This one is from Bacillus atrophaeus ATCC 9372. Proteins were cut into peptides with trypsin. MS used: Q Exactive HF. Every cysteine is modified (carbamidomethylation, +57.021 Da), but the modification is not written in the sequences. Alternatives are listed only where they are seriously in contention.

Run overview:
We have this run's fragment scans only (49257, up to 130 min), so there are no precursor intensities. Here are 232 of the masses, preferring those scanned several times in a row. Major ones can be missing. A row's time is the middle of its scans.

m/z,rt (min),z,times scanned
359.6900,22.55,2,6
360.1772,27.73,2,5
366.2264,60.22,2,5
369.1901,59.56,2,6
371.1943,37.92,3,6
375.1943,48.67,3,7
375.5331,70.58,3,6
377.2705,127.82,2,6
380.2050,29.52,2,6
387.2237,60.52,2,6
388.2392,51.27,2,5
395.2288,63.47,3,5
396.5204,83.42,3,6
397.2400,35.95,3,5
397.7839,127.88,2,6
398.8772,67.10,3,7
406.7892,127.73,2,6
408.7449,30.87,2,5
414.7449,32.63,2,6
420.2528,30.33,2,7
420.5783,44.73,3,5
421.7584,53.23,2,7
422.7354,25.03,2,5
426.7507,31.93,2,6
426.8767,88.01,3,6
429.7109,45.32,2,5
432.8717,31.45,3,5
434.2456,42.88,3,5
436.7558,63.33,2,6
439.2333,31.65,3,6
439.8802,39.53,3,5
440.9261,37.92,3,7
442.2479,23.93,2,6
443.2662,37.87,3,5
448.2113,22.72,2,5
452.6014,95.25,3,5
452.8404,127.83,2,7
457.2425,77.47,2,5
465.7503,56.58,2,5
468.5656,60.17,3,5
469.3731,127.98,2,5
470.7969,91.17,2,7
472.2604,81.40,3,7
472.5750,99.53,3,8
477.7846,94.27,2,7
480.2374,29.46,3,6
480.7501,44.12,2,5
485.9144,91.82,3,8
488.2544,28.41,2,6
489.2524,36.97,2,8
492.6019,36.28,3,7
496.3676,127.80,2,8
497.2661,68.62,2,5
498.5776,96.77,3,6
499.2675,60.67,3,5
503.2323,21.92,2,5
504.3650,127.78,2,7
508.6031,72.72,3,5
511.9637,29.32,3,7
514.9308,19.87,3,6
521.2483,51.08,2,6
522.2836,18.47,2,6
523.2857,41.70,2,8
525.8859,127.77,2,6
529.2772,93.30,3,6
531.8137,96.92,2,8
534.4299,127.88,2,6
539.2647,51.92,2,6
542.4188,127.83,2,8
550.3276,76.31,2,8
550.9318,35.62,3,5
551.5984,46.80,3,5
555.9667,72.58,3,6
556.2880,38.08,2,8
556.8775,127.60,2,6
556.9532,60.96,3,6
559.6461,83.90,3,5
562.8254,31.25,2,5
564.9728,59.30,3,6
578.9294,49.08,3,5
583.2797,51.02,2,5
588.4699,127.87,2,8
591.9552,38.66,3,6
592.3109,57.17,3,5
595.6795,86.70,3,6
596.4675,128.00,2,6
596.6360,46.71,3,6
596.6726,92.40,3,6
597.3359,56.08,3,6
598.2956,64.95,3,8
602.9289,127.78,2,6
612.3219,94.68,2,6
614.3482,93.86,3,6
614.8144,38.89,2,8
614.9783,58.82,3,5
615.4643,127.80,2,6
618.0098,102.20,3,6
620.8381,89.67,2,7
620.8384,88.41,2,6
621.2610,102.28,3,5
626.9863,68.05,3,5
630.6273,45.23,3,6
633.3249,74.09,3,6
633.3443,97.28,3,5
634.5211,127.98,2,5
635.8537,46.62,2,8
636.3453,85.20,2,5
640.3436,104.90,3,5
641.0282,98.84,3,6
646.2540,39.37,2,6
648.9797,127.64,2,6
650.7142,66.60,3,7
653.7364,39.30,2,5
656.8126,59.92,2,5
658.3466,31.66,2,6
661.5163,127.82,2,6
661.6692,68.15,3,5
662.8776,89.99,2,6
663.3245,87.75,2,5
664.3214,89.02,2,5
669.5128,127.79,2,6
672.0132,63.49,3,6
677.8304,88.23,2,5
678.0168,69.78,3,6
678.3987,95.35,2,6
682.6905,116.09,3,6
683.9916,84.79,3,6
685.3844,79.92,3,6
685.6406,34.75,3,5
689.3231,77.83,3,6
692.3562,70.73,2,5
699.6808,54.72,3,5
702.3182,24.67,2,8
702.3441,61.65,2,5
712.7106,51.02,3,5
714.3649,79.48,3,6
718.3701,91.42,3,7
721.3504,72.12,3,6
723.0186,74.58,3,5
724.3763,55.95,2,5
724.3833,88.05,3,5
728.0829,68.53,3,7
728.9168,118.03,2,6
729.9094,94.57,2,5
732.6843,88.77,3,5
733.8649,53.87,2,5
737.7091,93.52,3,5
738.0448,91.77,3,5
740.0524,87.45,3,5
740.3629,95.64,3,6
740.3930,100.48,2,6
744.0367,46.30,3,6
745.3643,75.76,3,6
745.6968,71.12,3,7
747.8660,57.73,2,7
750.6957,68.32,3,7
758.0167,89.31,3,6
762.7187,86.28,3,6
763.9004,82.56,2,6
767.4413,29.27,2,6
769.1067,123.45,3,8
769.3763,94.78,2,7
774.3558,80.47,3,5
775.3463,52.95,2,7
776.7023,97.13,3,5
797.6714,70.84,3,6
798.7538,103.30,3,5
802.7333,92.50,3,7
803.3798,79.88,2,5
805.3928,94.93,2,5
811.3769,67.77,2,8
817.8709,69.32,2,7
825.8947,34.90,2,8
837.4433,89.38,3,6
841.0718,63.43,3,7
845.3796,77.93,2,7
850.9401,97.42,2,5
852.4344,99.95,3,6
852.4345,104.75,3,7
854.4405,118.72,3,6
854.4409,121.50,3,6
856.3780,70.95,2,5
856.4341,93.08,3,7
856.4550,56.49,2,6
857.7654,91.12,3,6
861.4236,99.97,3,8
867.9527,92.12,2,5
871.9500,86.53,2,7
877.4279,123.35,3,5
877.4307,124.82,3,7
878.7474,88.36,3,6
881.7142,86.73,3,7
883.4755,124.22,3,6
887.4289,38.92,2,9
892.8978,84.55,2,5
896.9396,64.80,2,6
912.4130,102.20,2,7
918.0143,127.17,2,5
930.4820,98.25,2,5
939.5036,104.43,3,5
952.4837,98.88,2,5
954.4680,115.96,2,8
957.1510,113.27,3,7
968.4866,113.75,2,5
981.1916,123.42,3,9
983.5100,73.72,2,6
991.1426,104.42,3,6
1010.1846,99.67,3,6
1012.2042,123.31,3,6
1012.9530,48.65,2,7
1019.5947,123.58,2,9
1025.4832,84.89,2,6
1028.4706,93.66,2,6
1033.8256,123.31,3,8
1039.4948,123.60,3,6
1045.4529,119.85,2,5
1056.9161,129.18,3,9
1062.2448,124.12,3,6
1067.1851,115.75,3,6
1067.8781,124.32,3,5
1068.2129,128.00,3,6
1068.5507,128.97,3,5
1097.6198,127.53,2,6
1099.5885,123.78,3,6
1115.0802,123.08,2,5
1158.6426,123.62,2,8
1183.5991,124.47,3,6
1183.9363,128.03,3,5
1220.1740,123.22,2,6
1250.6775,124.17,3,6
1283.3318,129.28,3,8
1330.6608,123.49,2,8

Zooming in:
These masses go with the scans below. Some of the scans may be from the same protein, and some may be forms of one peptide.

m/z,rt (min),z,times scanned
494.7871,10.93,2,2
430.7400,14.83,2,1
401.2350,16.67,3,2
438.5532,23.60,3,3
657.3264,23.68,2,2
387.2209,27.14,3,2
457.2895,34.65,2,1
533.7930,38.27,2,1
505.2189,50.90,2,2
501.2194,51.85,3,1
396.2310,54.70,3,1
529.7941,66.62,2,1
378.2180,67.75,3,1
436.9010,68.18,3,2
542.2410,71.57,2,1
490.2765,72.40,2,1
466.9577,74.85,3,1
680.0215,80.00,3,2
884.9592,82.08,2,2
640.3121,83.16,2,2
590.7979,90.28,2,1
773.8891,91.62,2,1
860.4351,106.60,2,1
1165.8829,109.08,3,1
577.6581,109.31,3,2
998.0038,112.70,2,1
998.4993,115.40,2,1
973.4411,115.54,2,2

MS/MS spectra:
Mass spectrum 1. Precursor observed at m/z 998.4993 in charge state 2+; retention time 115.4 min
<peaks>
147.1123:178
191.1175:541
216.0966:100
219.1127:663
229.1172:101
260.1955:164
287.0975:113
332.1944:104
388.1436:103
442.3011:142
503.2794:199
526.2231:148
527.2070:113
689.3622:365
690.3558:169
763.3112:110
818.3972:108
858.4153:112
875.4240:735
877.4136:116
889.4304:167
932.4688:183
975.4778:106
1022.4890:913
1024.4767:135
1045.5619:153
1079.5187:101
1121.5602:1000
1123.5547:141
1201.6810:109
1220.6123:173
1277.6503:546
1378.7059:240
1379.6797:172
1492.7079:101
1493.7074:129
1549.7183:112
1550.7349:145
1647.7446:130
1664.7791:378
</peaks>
Best candidate: AFLNGN(deam)TGVVFGEWNEIK [90%]
Protein: 2,3,4,5-tetrahydropyridine-2,6-dicarboxylate N-acetyltransferase (dapH, A0ABM5LW00)
Interpreted peaks:
1121.5602 b11
1022.4890 y8
875.4240 b9
219.1127 b2
1277.6503 y11
191.1175 a2
1664.7791 y15
689.3622 y5
1378.7059 y12
503.2794 y4
147.1123 y1
1220.6123 y10
889.4304 y16^2+
260.1955 y2
1550.7349 y14
1647.7446 y15-17
1493.7074 b14
287.0975 internal NGN(deam)
818.3972 y6
332.1944 b3
388.1436 internal NGN(deam)T

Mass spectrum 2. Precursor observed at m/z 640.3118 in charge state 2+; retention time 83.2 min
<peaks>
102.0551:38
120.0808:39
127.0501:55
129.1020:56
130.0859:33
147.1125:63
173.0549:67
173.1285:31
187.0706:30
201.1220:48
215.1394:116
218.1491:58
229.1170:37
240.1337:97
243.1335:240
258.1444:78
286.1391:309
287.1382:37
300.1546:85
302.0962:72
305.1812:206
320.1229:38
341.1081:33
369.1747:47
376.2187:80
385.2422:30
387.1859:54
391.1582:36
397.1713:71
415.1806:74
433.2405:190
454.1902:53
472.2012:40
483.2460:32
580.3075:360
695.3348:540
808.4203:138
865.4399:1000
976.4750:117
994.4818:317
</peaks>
Best candidate: GDLEGIDFGASAK [99%]
Protein: 2,3,4,5-tetrahydropyridine-2,6-dicarboxylate N-acetyltransferase (dapH, A0ABM5LW00)
Interpreted peaks:
865.4399 y9
695.3348 y7
580.3075 y6
994.4818 y10
286.1391 b3
243.1335 internal LE
305.1812 y3
433.2405 y5
808.4203 y8
976.4750 y10-18
215.1394 internal LE-28
300.1546 internal LEG
376.2187 y4
258.1444 a3
415.1806 b4
397.1713 b4-18
173.0549 b2
147.1125 y1
218.1491 y2
129.1020 y1-18
387.1859 a4
454.1902 b5-18
201.1220 y2-17
472.2012 b5
120.0808 imm(F)
102.0551 imm(E)
320.1229 internal DFG
229.1170 internal DL
391.1582 internal DFGA
130.0859 y1-17
187.0706 internal EG

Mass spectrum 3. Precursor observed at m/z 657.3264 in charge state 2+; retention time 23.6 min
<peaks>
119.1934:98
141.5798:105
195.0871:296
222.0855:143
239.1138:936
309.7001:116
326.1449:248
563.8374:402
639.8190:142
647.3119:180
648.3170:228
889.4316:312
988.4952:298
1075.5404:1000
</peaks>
Best candidate: THSVELNEQTR [90%]
Protein: Glucosamine-6-phosphate deaminase (nagB, A0ABM5M1L5)
Interpreted peaks:
1075.5404 y9
239.1138 b2
889.4316 y7
988.4952 y8
326.1449 b3
648.3170 precursor-18^2+
647.3119 y5

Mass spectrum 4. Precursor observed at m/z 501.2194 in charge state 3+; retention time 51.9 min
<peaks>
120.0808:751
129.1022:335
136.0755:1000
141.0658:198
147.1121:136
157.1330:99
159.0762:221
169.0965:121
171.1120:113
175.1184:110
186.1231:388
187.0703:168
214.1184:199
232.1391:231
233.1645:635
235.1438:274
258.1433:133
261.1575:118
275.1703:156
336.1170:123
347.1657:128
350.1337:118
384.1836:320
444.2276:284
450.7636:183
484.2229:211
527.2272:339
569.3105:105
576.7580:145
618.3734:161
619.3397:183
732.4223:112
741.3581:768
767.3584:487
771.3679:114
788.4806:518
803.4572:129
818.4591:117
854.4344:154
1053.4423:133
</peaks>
Best candidate: GEYVGNDPWHDGR [99%]
Protein: Cytochrome c oxidase subunit 1 (BATR1942_05225, A0ABM5LW67)
Interpreted peaks:
136.0755 imm(Y)
767.3584 y6
527.2272 y9^2+
384.1836 y6^2+
232.1391 y2
159.0762 a2
484.2229 y4
187.0703 b2
576.7580 y10^2+
1053.4423 y9
347.1657 y3
350.1337 b3
175.1184 y1

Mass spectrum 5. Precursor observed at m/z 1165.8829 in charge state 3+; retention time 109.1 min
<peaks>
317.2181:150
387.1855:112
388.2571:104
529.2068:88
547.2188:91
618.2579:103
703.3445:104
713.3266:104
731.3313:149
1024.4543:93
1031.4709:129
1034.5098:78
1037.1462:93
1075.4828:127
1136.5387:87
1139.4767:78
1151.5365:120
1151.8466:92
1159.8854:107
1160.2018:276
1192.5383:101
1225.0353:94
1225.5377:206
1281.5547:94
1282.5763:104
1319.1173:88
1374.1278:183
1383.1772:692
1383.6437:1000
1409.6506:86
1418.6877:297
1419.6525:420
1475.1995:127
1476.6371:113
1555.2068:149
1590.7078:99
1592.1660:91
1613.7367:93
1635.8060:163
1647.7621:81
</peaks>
Best candidate: unassigned

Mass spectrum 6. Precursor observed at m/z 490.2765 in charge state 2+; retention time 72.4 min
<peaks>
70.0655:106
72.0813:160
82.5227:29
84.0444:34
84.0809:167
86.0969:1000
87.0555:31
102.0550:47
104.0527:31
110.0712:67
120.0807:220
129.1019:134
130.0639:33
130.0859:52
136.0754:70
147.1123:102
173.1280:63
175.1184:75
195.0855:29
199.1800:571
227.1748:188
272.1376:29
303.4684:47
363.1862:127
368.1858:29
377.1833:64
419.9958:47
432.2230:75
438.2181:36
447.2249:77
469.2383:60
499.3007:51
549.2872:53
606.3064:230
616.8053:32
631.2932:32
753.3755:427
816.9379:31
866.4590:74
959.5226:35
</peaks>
Best candidate: LLFGSVSEK [99%]
Protein: Stress response protein, UspA family (BATR1942_02470, A0ABM5LUC5)
Interpreted peaks:
86.0969 imm(L/I)
199.1800 a2
753.3755 y7
606.3064 y6
120.0807 imm(F)
227.1748 b2
84.0809 imm(K-17)
72.0813 imm(V)
129.1019 y1-18
363.1862 y3
147.1123 y1
866.4590 y8
549.2872 y5
130.0859 y1-17
102.0550 imm(E)
84.0444 imm(E-18)
368.1858 y7-18^2+

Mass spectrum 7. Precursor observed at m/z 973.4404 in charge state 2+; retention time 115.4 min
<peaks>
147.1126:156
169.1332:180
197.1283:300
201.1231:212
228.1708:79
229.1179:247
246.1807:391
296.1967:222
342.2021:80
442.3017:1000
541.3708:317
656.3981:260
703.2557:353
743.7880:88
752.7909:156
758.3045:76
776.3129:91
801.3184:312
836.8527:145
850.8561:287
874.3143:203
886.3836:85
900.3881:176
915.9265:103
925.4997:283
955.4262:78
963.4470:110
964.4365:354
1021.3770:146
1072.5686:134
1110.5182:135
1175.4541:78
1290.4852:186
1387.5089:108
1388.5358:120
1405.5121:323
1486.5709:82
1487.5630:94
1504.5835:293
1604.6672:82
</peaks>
Best candidate: unknown

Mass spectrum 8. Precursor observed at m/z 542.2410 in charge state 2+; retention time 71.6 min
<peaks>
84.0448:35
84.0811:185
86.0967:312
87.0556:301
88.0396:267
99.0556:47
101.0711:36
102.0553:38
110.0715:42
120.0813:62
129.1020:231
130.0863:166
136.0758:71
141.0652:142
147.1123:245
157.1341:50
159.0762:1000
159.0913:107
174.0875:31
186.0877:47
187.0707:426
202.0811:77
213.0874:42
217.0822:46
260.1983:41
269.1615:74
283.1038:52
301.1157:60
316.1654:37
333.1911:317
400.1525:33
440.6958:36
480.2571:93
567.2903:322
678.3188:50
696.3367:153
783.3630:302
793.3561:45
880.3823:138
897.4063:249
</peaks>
Best candidate: DANSESFWK [99%]
Protein: Transporter (BATR1942_16480, A0ABM5M204)
Interpreted peaks:
159.0762 a2
187.0707 b2
567.2903 y4
333.1911 y2
783.3630 y6
87.0556 imm(N)
88.0396 a1
897.4063 y7
147.1123 y1
129.1020 y1-18
84.0811 imm(K-17)
130.0863 y1-17
696.3367 y5
880.3823 y7-17
159.0913 imm(W)
480.2571 y3
202.0811 internal NS
120.0813 imm(F)
301.1157 b3
283.1038 b3-18
678.3188 y5-18
186.0877 internal AN
217.0822 internal SE
102.0553 imm(E)
316.1654 y2-17
440.6958 y7-17^2+
84.0448 imm(E-18)
174.0875 internal NS-28

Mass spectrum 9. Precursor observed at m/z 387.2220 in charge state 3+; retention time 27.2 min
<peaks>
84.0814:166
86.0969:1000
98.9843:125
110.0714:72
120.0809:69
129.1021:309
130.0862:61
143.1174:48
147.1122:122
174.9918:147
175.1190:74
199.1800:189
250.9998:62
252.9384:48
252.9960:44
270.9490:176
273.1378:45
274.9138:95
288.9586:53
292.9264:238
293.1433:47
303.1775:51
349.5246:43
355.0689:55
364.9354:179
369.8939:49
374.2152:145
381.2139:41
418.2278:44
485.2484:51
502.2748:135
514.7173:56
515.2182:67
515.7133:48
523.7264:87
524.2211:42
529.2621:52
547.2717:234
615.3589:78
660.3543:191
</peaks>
Best candidate: LHKTEGLSFK [60%]
Protein: Glucosamine-6-phosphate deaminase (nagB, A0ABM5M1L5), if the peptide is right
Interpreted peaks:
86.0969 imm(L/I)
129.1021 y1-18
84.0814 imm(K-17)
147.1122 y1
110.0714 imm(H)
120.0809 imm(F)
130.0862 y1-17
349.5246 y9^3+
381.2139 y3
Looks chimeric with: GVIQAAGR [z=2] - y1 175.1190, y3 303.1775, y4 374.2152, y5 502.2748, y6 615.3589

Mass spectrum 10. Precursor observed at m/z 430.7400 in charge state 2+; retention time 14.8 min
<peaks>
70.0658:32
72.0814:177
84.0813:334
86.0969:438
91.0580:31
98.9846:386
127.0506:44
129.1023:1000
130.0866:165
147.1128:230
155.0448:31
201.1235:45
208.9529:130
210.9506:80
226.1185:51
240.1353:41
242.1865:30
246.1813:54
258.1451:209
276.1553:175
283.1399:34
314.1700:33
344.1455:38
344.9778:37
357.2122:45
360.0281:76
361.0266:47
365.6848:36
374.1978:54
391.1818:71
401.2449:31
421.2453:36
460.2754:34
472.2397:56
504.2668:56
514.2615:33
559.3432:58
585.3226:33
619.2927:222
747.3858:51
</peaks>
Best candidate: IKDIDEK [99%]
Protein: 2,3,4,5-tetrahydropyridine-2,6-dicarboxylate N-acetyltransferase (dapH, A0ABM5LW00)
Interpreted peaks:
129.1023 y1-18
86.0969 imm(L/I)
84.0813 imm(K-17)
147.1128 y1
619.2927 y5
258.1451 y2-18
276.1553 y2
130.0866 y1-17
391.1818 y3
504.2668 y4
472.2397 internal KDID
374.1978 y6^2+
747.3858 y6
357.2122 b3
344.1455 internal DID
365.6848 y6-17^2+
585.3226 b5
242.1865 b2

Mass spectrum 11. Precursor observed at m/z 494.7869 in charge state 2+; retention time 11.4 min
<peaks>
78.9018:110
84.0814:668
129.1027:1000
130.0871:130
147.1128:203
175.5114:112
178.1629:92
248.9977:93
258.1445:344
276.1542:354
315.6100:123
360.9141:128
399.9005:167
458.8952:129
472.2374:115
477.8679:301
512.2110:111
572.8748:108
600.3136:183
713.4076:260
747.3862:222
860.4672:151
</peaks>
Compared with scan 10, the neutral mass is about 128.09 Da heavier. Shared peaks include that scan's y1, y2 and y6. Moved by the same mass: that scan's b5 to 713.4076 (b6 here).
Best candidate: KIKDIDEK [99%]
Protein: 2,3,4,5-tetrahydropyridine-2,6-dicarboxylate N-acetyltransferase (dapH, A0ABM5LW00)
Interpreted peaks:
129.1027 y1-18
84.0814 imm(K-17)
276.1542 y2
258.1445 y2-18
713.4076 b6
747.3862 y6
147.1128 y1
860.4672 y7
130.0871 y1-17
472.2374 internal KDID

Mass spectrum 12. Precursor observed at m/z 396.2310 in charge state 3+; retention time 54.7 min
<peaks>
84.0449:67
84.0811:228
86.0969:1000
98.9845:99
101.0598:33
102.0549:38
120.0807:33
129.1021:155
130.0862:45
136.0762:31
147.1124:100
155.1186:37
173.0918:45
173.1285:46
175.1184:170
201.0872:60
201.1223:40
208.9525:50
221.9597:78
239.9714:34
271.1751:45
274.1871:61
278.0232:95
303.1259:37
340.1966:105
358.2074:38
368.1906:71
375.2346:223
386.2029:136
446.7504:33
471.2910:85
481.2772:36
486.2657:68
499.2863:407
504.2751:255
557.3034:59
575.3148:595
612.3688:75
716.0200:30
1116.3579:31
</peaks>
Best candidate: KAADIIAETVR [99%]
Protein: Glucosamine-6-phosphate deaminase (nagB, A0ABM5M1L5)
Interpreted peaks:
86.0969 imm(L/I)
575.3148 y5
499.2863 b5
504.2751 y4
84.0811 imm(K-17)
375.2346 y3
175.1184 y1
386.2029 b4
471.2910 a5
612.3688 b6
368.1906 b4-18
486.2657 y4-18
84.0449 imm(E-18)
274.1871 y2
201.0872 internal AE
557.3034 y5-18
173.1285 internal TV-28
173.0918 internal AE-28
271.1751 b3
201.1223 internal TV
358.2074 y3-17
102.0549 imm(E)
481.2772 b5-18

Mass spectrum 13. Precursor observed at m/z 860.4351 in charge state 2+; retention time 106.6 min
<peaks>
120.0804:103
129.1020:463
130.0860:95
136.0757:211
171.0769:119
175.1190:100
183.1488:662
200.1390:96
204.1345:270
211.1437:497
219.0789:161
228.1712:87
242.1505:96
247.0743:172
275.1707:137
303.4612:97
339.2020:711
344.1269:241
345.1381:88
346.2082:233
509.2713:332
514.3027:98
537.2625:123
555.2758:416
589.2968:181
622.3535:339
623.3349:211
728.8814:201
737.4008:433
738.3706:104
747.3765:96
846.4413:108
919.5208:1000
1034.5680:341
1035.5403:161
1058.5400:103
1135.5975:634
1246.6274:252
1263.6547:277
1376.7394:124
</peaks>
Best candidate: DMPLQTDPTVLYAAGK [99%]
Protein: Endolytic murein transglycosylase (mltG, A0ABM5LZ57)
Interpreted peaks:
919.5208 y9
339.2020 internal PLQ
183.1488 internal PL-28
1135.5975 y11
211.1437 internal PL
129.1020 y1-18
737.4008 y14^2+
555.2758 internal PLQTD
622.3535 y6
509.2713 y5
1263.6547 y12
204.1345 y2
1246.6274 y12-17
344.1269 b3
346.2082 y4
136.0757 imm(Y)
728.8814 y14-17^2+
247.0743 b2
219.0789 a2
275.1707 y3
1376.7394 y13
242.1505 internal LQ
130.0860 y1-17
345.1381 internal QTD

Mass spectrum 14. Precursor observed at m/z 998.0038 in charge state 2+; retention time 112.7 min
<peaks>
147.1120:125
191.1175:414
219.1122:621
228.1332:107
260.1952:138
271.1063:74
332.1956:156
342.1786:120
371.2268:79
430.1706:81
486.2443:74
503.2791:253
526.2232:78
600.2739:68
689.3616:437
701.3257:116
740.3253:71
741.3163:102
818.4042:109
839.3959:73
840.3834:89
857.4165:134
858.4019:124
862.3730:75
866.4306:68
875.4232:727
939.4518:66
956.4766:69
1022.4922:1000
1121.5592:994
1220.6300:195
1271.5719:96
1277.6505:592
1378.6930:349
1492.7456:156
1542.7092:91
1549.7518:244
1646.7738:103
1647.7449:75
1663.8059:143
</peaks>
Relative to scan 1, this peptide measures about 0.99 Da lighter. Shared peaks include that scan's y2, y4, y5, y6, y8, y10, y11 and y12. Moved by the same mass: that scan's y14 to 1549.7518, y15 to 1663.8059.
Best candidate: AFLNGNTGVVFGEWNEIK [99%]
Protein: 2,3,4,5-tetrahydropyridine-2,6-dicarboxylate N-acetyltransferase (dapH, A0ABM5LW00)
Interpreted peaks:
1022.4922 y8
1121.5592 y9
875.4232 y7
219.1122 b2
1277.6505 y11
689.3616 y5
191.1175 a2
1378.6930 y12
503.2791 y4
1549.7518 y14
1220.6300 y10
332.1956 b3
1663.8059 y15
260.1952 y2
857.4165 b9-17
147.1120 y1
858.4019 y7-17
701.3257 b7-17
818.4042 y6
228.1332 internal LN
1646.7738 y15-17
430.1706 internal EWN
371.2268 y3-18
956.4766 b10-17
600.2739 b6-17

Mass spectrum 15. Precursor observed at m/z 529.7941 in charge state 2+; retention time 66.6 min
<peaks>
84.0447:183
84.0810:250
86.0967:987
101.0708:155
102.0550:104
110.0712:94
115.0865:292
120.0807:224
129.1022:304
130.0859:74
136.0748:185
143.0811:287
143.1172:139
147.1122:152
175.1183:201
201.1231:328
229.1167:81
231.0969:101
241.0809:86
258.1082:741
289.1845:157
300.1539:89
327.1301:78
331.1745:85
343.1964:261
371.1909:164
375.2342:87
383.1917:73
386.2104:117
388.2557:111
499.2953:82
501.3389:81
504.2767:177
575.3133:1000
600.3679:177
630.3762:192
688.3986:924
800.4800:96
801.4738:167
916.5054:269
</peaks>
Relative to scan 12, this peptide measures about 128.10 Da lighter. The peaks in common include that scan's y1, y3, y4 and y5. Moved by the same mass: scan 12's b3 to 143.0811 (b2 here), b4 to 258.1082 (b3 here), b5 to 371.1909 (b4 here).
Best candidate: AADIIAETVR [99%]
Protein: Glucosamine-6-phosphate deaminase (nagB, A0ABM5M1L5)
Interpreted peaks:
575.3133 y5
86.0967 imm(L/I)
688.3986 y6
258.1082 b3
201.1231 internal TV
115.0865 a2
143.0811 b2
916.5054 y8
343.1964 a4
175.1183 y1
84.0447 imm(E-18)
504.2767 y4
801.4738 y7
371.1909 b4
102.0550 imm(E)
231.0969 internal ET
300.1539 internal ADI
375.2342 y3
229.1167 internal DI
Looks chimeric with: EEGLEIVAAK [z=2] - y1 147.1122, y3 289.1845, y4 388.2557, y5 501.3389, y6 630.3762, y8 800.4800

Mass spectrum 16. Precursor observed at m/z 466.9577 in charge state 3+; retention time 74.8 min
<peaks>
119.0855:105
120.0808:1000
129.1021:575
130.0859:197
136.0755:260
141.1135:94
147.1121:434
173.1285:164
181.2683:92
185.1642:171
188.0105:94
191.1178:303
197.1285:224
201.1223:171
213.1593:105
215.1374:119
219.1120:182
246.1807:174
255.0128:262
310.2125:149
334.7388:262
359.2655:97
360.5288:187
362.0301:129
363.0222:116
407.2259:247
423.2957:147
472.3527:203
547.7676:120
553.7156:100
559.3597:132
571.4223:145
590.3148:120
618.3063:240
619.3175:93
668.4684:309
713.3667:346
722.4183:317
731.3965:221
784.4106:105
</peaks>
Best candidate: LSSKSDIPVLIVK [99%]
Protein: Stress response protein, UspA family (BATR1942_02470, A0ABM5LUC5)
Interpreted peaks:
129.1021 y1-18
147.1121 y1
668.4684 y6
334.7388 y6^2+
618.3063 b6
731.3965 b7
472.3527 y4
130.0859 y1-17
246.1807 y2
201.1223 b2
173.1285 a2
310.2125 internal IPV
423.2957 internal IPVL
571.4223 y5
590.3148 a6
359.2655 y3

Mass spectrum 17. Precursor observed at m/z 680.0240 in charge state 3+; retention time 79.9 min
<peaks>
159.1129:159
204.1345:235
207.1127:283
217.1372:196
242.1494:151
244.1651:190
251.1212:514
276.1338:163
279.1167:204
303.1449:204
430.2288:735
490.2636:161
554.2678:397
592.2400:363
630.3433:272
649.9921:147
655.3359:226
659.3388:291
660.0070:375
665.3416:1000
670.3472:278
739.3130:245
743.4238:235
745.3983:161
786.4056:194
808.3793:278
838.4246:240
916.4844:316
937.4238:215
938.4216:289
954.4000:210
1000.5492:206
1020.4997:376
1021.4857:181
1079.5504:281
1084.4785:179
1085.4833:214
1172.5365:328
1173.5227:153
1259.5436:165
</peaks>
Best candidate: KLTNGGTNYAFQITVPEGK [90%]
Protein: Endolytic murein transglycosylase (mltG, A0ABM5LZ57)
Interpreted peaks:
430.2288 y4
1020.4997 b10
630.3433 y6
204.1345 y2
743.4238 y7
655.3359 b7-17
1000.5492 y9-18
786.4056 b8
490.2636 internal FQIT

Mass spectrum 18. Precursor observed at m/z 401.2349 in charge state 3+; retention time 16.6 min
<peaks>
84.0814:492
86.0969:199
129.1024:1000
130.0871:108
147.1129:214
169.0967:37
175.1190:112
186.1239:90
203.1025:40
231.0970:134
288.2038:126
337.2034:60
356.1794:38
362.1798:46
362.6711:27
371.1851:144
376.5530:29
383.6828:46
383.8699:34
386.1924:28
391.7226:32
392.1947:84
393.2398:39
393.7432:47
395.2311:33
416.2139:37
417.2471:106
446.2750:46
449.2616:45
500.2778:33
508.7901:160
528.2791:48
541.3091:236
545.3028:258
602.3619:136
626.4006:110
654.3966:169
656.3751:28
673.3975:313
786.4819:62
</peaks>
Best candidate: GKTEIKQELR [99%]
Protein: 2,3,4,5-tetrahydropyridine-2,6-dicarboxylate N-acetyltransferase (dapH, A0ABM5LW00)
Interpreted peaks:
84.0814 imm(K-17)
673.3975 y5
545.3028 y4
86.0969 imm(L/I)
508.7901 y8^2+
288.2038 y2
175.1190 y1
417.2471 y3
186.1239 b2
786.4819 y6
337.2034 y5^2+
528.2791 y4-17
393.7432 y6^2+
449.2616 y7-18^2+
169.0967 b2-17
416.2139 b4
500.2778 y8-17^2+
395.2311 precursor-18^3+
656.3751 y5-17

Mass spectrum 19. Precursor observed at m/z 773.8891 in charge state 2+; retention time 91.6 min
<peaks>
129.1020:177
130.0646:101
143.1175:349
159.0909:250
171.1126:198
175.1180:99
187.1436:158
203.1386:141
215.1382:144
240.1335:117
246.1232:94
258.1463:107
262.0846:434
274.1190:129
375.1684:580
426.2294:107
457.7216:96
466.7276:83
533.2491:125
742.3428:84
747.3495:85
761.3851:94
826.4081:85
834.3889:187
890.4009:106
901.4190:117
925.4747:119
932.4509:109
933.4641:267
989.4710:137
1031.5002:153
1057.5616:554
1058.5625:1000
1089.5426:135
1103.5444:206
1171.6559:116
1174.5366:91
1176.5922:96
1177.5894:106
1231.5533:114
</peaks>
Best candidate: AVSWTEDEKANLLA [90%]
Protein: Acyl-CoA thioesterase (BATR1942_11975, A0ABN3ZB03)
Interpreted peaks:
143.1175 a2
159.0909 imm(W)
1103.5444 y10
171.1126 b2
203.1386 y2
240.1335 b3-18
1231.5533 b11
258.1463 b3

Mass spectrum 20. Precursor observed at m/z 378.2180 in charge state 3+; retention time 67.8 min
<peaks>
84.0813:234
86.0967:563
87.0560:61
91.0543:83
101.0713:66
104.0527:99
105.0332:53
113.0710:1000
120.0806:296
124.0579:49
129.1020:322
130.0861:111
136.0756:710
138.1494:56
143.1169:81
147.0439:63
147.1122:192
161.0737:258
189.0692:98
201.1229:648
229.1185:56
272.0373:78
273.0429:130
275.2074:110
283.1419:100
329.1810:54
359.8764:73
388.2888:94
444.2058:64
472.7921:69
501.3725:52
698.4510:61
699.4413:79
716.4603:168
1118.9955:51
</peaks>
Best candidate: GMDLNTIIKK [99%]
Protein: Endolytic murein transglycosylase (mltG, A0ABM5LZ57)
Interpreted peaks:
86.0967 imm(L/I)
129.1020 y1-18
161.0737 a2
84.0813 imm(K-17)
147.1122 y1
716.4603 y6
130.0861 y1-17
275.2074 y2
104.0527 imm(M)
189.0692 b2
388.2888 y3
699.4413 y6-17
472.7921 y8^2+
444.2058 internal DLNT
87.0560 imm(N)
698.4510 y6-18
329.1810 internal LNT
501.3725 y4

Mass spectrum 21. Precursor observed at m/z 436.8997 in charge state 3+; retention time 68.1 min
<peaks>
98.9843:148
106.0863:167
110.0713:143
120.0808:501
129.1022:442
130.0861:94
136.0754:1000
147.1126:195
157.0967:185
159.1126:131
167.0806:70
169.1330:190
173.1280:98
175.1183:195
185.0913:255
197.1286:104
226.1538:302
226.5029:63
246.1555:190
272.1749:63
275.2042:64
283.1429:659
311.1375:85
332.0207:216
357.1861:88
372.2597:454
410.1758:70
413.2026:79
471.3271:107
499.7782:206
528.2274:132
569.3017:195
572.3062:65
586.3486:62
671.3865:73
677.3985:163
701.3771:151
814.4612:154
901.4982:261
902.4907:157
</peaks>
Best candidate: YFPSIDDVPKK [99%]
Protein: Glucosamine-6-phosphate deaminase (nagB, A0ABM5M1L5)
Interpreted peaks:
136.0754 imm(Y)
283.1429 a2
120.0808 imm(F)
372.2597 y3
129.1022 y1-18
226.1538 internal PK
901.4982 y8
185.0913 internal PS
499.7782 y9^2+
147.1126 y1
169.1330 internal VP-28
157.0967 internal PS-28
814.4612 y7
701.3771 y6
528.2274 internal PSIDD
471.3271 y4
197.1286 internal VP
130.0861 y1-17
311.1375 b2
413.2026 internal PSID
167.0806 internal PS-18
275.2042 y2
586.3486 y5

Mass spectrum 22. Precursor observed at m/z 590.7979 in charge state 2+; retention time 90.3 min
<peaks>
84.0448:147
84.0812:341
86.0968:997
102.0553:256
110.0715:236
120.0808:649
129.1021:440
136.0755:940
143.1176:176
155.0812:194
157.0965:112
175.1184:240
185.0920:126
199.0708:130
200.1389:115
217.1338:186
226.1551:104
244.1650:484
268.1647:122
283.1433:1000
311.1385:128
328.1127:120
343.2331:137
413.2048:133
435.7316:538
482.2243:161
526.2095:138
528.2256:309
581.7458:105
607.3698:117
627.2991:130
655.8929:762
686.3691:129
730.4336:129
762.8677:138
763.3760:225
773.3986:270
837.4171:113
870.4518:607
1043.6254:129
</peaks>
Compared with scan 21, this peptide measures about 128.10 Da lighter. Shared peaks include that scan's b2. Moved by the same mass, divided by the ion's charge: scan 21's y3 to 244.1650 (y2 here), y4 to 343.2331 (y3 here), y7 to 686.3691 (y6 here), y8 to 773.3986 (y7 here), y9^2+ to 435.7316 (y8^2+ here).
Best candidate: YFPSIDDVPK [99%]
Protein: Glucosamine-6-phosphate deaminase (nagB, A0ABM5M1L5)
Interpreted peaks:
283.1433 a2
86.0968 imm(L/I)
136.0755 imm(Y)
120.0808 imm(F)
870.4518 y8
435.7316 y8^2+
244.1650 y2
129.1021 y1-18
84.0812 imm(K-17)
528.2256 internal PSIDD
773.3986 y7
343.2331 y3
413.2048 internal PSID
627.2991 internal PSIDDV
686.3691 y6
311.1385 b2
185.0920 internal PS
157.0965 internal PS-28
226.1551 y2-18

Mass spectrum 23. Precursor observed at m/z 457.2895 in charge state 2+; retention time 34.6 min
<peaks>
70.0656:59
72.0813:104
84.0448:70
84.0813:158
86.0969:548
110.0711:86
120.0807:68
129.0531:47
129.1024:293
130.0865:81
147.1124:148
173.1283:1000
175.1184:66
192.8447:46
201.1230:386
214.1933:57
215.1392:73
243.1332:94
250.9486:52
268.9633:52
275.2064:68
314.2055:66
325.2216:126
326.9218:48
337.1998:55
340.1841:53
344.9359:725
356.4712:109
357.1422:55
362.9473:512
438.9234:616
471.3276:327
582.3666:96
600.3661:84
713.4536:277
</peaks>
Best candidate: SLLEPVKK [99%]
Protein: Endolytic murein transglycosylase (mltG, A0ABM5LZ57)
Interpreted peaks:
173.1283 a2
86.0969 imm(L/I)
201.1230 b2
471.3276 y4
129.1024 y1-18
713.4536 y6
84.0813 imm(K-17)
147.1124 y1
325.2216 internal PVK
72.0813 imm(V)
243.1332 internal LE
600.3661 y5
130.0865 y1-17
215.1392 internal LE-28
84.0448 imm(E-18)
275.2064 y2
314.2055 b3
70.0656 imm(P)
340.1841 internal LEP

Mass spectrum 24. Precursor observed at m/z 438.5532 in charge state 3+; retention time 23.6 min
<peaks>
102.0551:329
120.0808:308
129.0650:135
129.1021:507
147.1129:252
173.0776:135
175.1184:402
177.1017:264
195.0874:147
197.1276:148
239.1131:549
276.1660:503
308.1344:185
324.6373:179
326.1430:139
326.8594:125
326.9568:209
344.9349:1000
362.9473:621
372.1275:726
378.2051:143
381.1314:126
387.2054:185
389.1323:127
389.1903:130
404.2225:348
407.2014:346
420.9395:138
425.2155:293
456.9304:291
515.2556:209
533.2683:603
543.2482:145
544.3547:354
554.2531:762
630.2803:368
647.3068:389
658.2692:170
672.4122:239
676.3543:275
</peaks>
Same neutral mass as scan 3, in a different charge state and at about the same time. Recurring here: that scan's b2, b3 and y5.
Best candidate: THSVELNEQTR [99%]
Protein: Glucosamine-6-phosphate deaminase (nagB, A0ABM5M1L5)
Interpreted peaks:
554.2531 b5
533.2683 y4
239.1131 b2
276.1660 y2
175.1184 y1
647.3068 y5
630.2803 y5-17
404.2225 y3
407.2014 b4-18
102.0551 imm(E)
425.2155 b4
515.2556 y4-18
387.2054 y3-17
308.1344 b3-18
326.1430 b3

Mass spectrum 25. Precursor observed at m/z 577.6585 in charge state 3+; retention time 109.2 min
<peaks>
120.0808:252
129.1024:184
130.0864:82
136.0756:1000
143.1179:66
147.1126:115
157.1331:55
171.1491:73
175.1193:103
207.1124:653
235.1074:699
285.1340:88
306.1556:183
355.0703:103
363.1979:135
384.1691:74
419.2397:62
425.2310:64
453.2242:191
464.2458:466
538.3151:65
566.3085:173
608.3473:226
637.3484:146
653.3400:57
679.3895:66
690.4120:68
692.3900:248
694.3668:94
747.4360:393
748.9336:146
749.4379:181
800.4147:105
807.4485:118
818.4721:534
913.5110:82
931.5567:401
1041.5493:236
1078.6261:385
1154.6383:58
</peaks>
Best candidate: YALPAHFIAGILTTSR [99%]
Protein: Transporter (BATR1942_16480, A0ABM5M204)
Interpreted peaks:
136.0756 imm(Y)
235.1074 b2
207.1124 a2
818.4721 y8
464.2458 y4
931.5567 y9
747.4360 y7
1078.6261 y10
120.0808 imm(F)
692.3900 y13^2+
1041.5493 b10
608.3473 y11^2+
453.2242 internal PAHF
306.1556 internal PAH
749.4379 y14^2+ 13C
566.3085 internal PAHFI
748.9336 y14^2+
637.3484 internal PAHFIA
363.1979 y3
800.4147 b7
175.1193 y1
285.1340 internal HF
690.4120 y6
419.2397 internal LPAH
1154.6383 b11
653.3400 b6

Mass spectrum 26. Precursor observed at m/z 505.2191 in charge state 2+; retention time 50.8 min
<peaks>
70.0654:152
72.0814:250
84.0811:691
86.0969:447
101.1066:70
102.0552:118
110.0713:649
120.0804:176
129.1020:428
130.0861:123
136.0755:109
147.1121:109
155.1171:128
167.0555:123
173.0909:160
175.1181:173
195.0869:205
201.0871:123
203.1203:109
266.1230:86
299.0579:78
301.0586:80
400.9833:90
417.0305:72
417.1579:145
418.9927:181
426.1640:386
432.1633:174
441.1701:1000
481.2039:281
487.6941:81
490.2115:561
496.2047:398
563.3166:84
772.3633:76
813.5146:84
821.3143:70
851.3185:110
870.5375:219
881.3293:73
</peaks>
Best candidate: none found

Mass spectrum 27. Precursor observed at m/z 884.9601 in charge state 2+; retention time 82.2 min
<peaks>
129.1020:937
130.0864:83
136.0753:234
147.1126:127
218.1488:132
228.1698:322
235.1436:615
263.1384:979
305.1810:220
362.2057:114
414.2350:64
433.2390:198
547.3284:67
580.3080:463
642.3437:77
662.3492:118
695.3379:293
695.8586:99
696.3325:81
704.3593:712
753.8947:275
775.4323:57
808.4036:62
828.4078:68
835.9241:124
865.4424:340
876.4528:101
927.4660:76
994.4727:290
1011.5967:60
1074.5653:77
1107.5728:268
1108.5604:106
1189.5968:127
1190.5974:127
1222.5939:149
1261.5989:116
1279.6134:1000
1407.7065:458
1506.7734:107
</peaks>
Relative to scan 2, this peptide measures about 489.30 Da heavier. Recurring here: scan 2's y1, y2, y3, y5, y6, y7, y9 and y10. Shifted by that mass: that scan's b2 to 662.3492 (b6 here), b3 to 775.4323 (b7 here).
Best candidate: VYVKGDLEGIDFGASAK [99%]
Protein: 2,3,4,5-tetrahydropyridine-2,6-dicarboxylate N-acetyltransferase (dapH, A0ABM5LW00)
Interpreted peaks:
1279.6134 y13
263.1384 b2
129.1020 y1-18
704.3593 y14^2+
235.1436 a2
580.3080 y6
1407.7065 y14
865.4424 y9
228.1698 internal VK
695.3379 y7
994.4727 y10
753.8947 y15^2+
1107.5728 y11
136.0753 imm(Y)
305.1810 y3
433.2390 y5
1222.5939 y12
218.1488 y2
1190.5974 b11 13C
147.1126 y1
1189.5968 b11
662.3492 b6
1261.5989 y13-18
362.2057 b3
1506.7734 y15
876.4528 precursor-17^2+
130.0864 y1-17
547.3284 b5
414.2350 internal KGDL
775.4323 b7

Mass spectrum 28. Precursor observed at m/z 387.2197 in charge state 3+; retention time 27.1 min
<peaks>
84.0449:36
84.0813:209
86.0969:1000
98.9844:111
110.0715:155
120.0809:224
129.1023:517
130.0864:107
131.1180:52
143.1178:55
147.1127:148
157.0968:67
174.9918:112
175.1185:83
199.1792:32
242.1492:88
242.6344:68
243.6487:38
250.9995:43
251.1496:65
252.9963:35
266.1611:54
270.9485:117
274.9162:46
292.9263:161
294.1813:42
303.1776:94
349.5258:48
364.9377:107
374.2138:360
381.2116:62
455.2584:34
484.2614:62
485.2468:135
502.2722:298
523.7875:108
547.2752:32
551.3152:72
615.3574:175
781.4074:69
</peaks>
Best candidate: LHKTEGLSFK [99%]
Protein: Glucosamine-6-phosphate deaminase (nagB, A0ABM5M1L5)
Interpreted peaks:
86.0969 imm(L/I)
129.1023 y1-18
120.0809 imm(F)
84.0813 imm(K-17)
110.0715 imm(H)
147.1127 y1
523.7875 y9^2+
130.0864 y1-17
551.3152 y5
781.4074 y7
251.1496 b2
381.2116 y3
349.5258 y9^3+
294.1813 y2
84.0449 imm(E-18)
455.2584 y8^2+
Looks chimeric with: GVIQAAGR [z=2] - b2 157.0968, y1 175.1185, y3 303.1776, y4 374.2138, y5 502.2722, y6 615.3574

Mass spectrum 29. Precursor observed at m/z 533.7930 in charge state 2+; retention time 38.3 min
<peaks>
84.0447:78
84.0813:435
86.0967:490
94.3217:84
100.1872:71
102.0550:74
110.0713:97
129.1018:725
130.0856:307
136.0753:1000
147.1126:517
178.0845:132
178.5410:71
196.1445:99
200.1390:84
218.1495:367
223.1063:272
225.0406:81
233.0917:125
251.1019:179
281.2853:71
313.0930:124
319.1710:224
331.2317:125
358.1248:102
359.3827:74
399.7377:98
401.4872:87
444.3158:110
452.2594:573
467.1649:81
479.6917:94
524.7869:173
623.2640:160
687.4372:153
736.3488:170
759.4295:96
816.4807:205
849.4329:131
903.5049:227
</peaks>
Best candidate: YSEKDIIAK [99%]
Protein: Endolytic murein transglycosylase (mltG, A0ABM5LZ57)
Interpreted peaks:
136.0753 imm(Y)
129.1018 y1-18
452.2594 y8^2+
147.1126 y1
86.0967 imm(L/I)
84.0813 imm(K-17)
218.1495 y2
130.0856 y1-17
223.1063 a2
903.5049 y8
816.4807 y7
251.1019 b2
524.7869 precursor-18^2+
736.3488 b6
623.2640 b5
687.4372 y6
849.4329 b7
233.0917 b2-18
331.2317 y3
444.3158 y4
399.7377 y7-18^2+
200.1390 y2-18
84.0447 imm(E-18)
102.0550 imm(E)

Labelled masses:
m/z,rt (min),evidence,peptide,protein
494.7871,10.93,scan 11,KIKDIDEK,dapH
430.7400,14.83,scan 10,IKDIDEK,dapH
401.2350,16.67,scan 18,GKTEIKQELR,dapH
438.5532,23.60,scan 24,THSVELNEQTR,nagB
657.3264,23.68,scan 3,THSVELNEQTR,nagB
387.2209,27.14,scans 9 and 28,LHKTEGLSFK,nagB
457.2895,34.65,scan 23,SLLEPVKK,mltG
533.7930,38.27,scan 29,YSEKDIIAK,mltG
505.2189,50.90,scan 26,unlabelled,-
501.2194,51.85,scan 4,GEYVGNDPWHDGR,Cytochrome c oxidase subunit 1 (A0ABM5LW67)
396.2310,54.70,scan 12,KAADIIAETVR,nagB
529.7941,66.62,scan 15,AADIIAETVR,nagB
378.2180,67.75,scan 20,GMDLNTIIKK,mltG
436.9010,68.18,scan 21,YFPSIDDVPKK,nagB
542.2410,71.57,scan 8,DANSESFWK,Transporter (A0ABM5M204)
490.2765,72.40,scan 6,LLFGSVSEK,"Stress response protein, UspA family (A0ABM5LUC5)"
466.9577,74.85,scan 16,LSSKSDIPVLIVK,"Stress response protein, UspA family (A0ABM5LUC5)"
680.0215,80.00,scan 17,KLTNGGTNYAFQITVPEGK,mltG
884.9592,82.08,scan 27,VYVKGDLEGIDFGASAK,dapH
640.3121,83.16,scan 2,GDLEGIDFGASAK,dapH
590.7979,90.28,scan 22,YFPSIDDVPK,nagB
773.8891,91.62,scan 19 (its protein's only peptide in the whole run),AVSWTEDEKANLLA,Acyl-CoA thioesterase (A0ABN3ZB03) (rests on one peptide)
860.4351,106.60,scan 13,DMPLQTDPTVLYAAGK,mltG
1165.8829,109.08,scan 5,unlabelled,-
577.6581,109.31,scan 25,YALPAHFIAGILTTSR,Transporter (A0ABM5M204)
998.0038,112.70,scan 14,AFLNGNTGVVFGEWNEIK,dapH
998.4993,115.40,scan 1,AFLNGN(deam)TGVVFGEWNEIK,dapH
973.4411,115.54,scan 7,unlabelled,-

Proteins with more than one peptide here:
- Scans 1, 2, 10, 11, 14, 18 and 27: 6 peptides of 2,3,4,5-tetrahydropyridine-2,6-dicarboxylate N-acetyltransferase (dapH, A0ABM5LW00). These scans cover residues 24-58, 215-222 and 225-234 of its 236 residues.
- Scans 3, 12, 15, 21, 22, 24 and 28: 6 peptides of Glucosamine-6-phosphate deaminase (nagB, A0ABM5M1L5). These scans cover residues 15-25, 50-59, 152-162 and 168-178 of its 242 residues. Scan 9 may belong here too.
- Scans 6 and 16: 2 peptides of Stress response protein, UspA family (BATR1942_02470, A0ABM5LUC5). These scans cover residues 145-166 of its 166 residues.
- Scans 8 and 25: 2 peptides of Transporter (BATR1942_16480, A0ABM5M204). These scans cover residues 44-59 and 160-168 of its 318 residues.
- Scans 13, 17, 20, 23 and 29: 5 peptides of Endolytic murein transglycosylase (mltG, A0ABM5LZ57). These scans cover residues 44-51, 108-135, 150-158 and 270-285 of its 367 residues.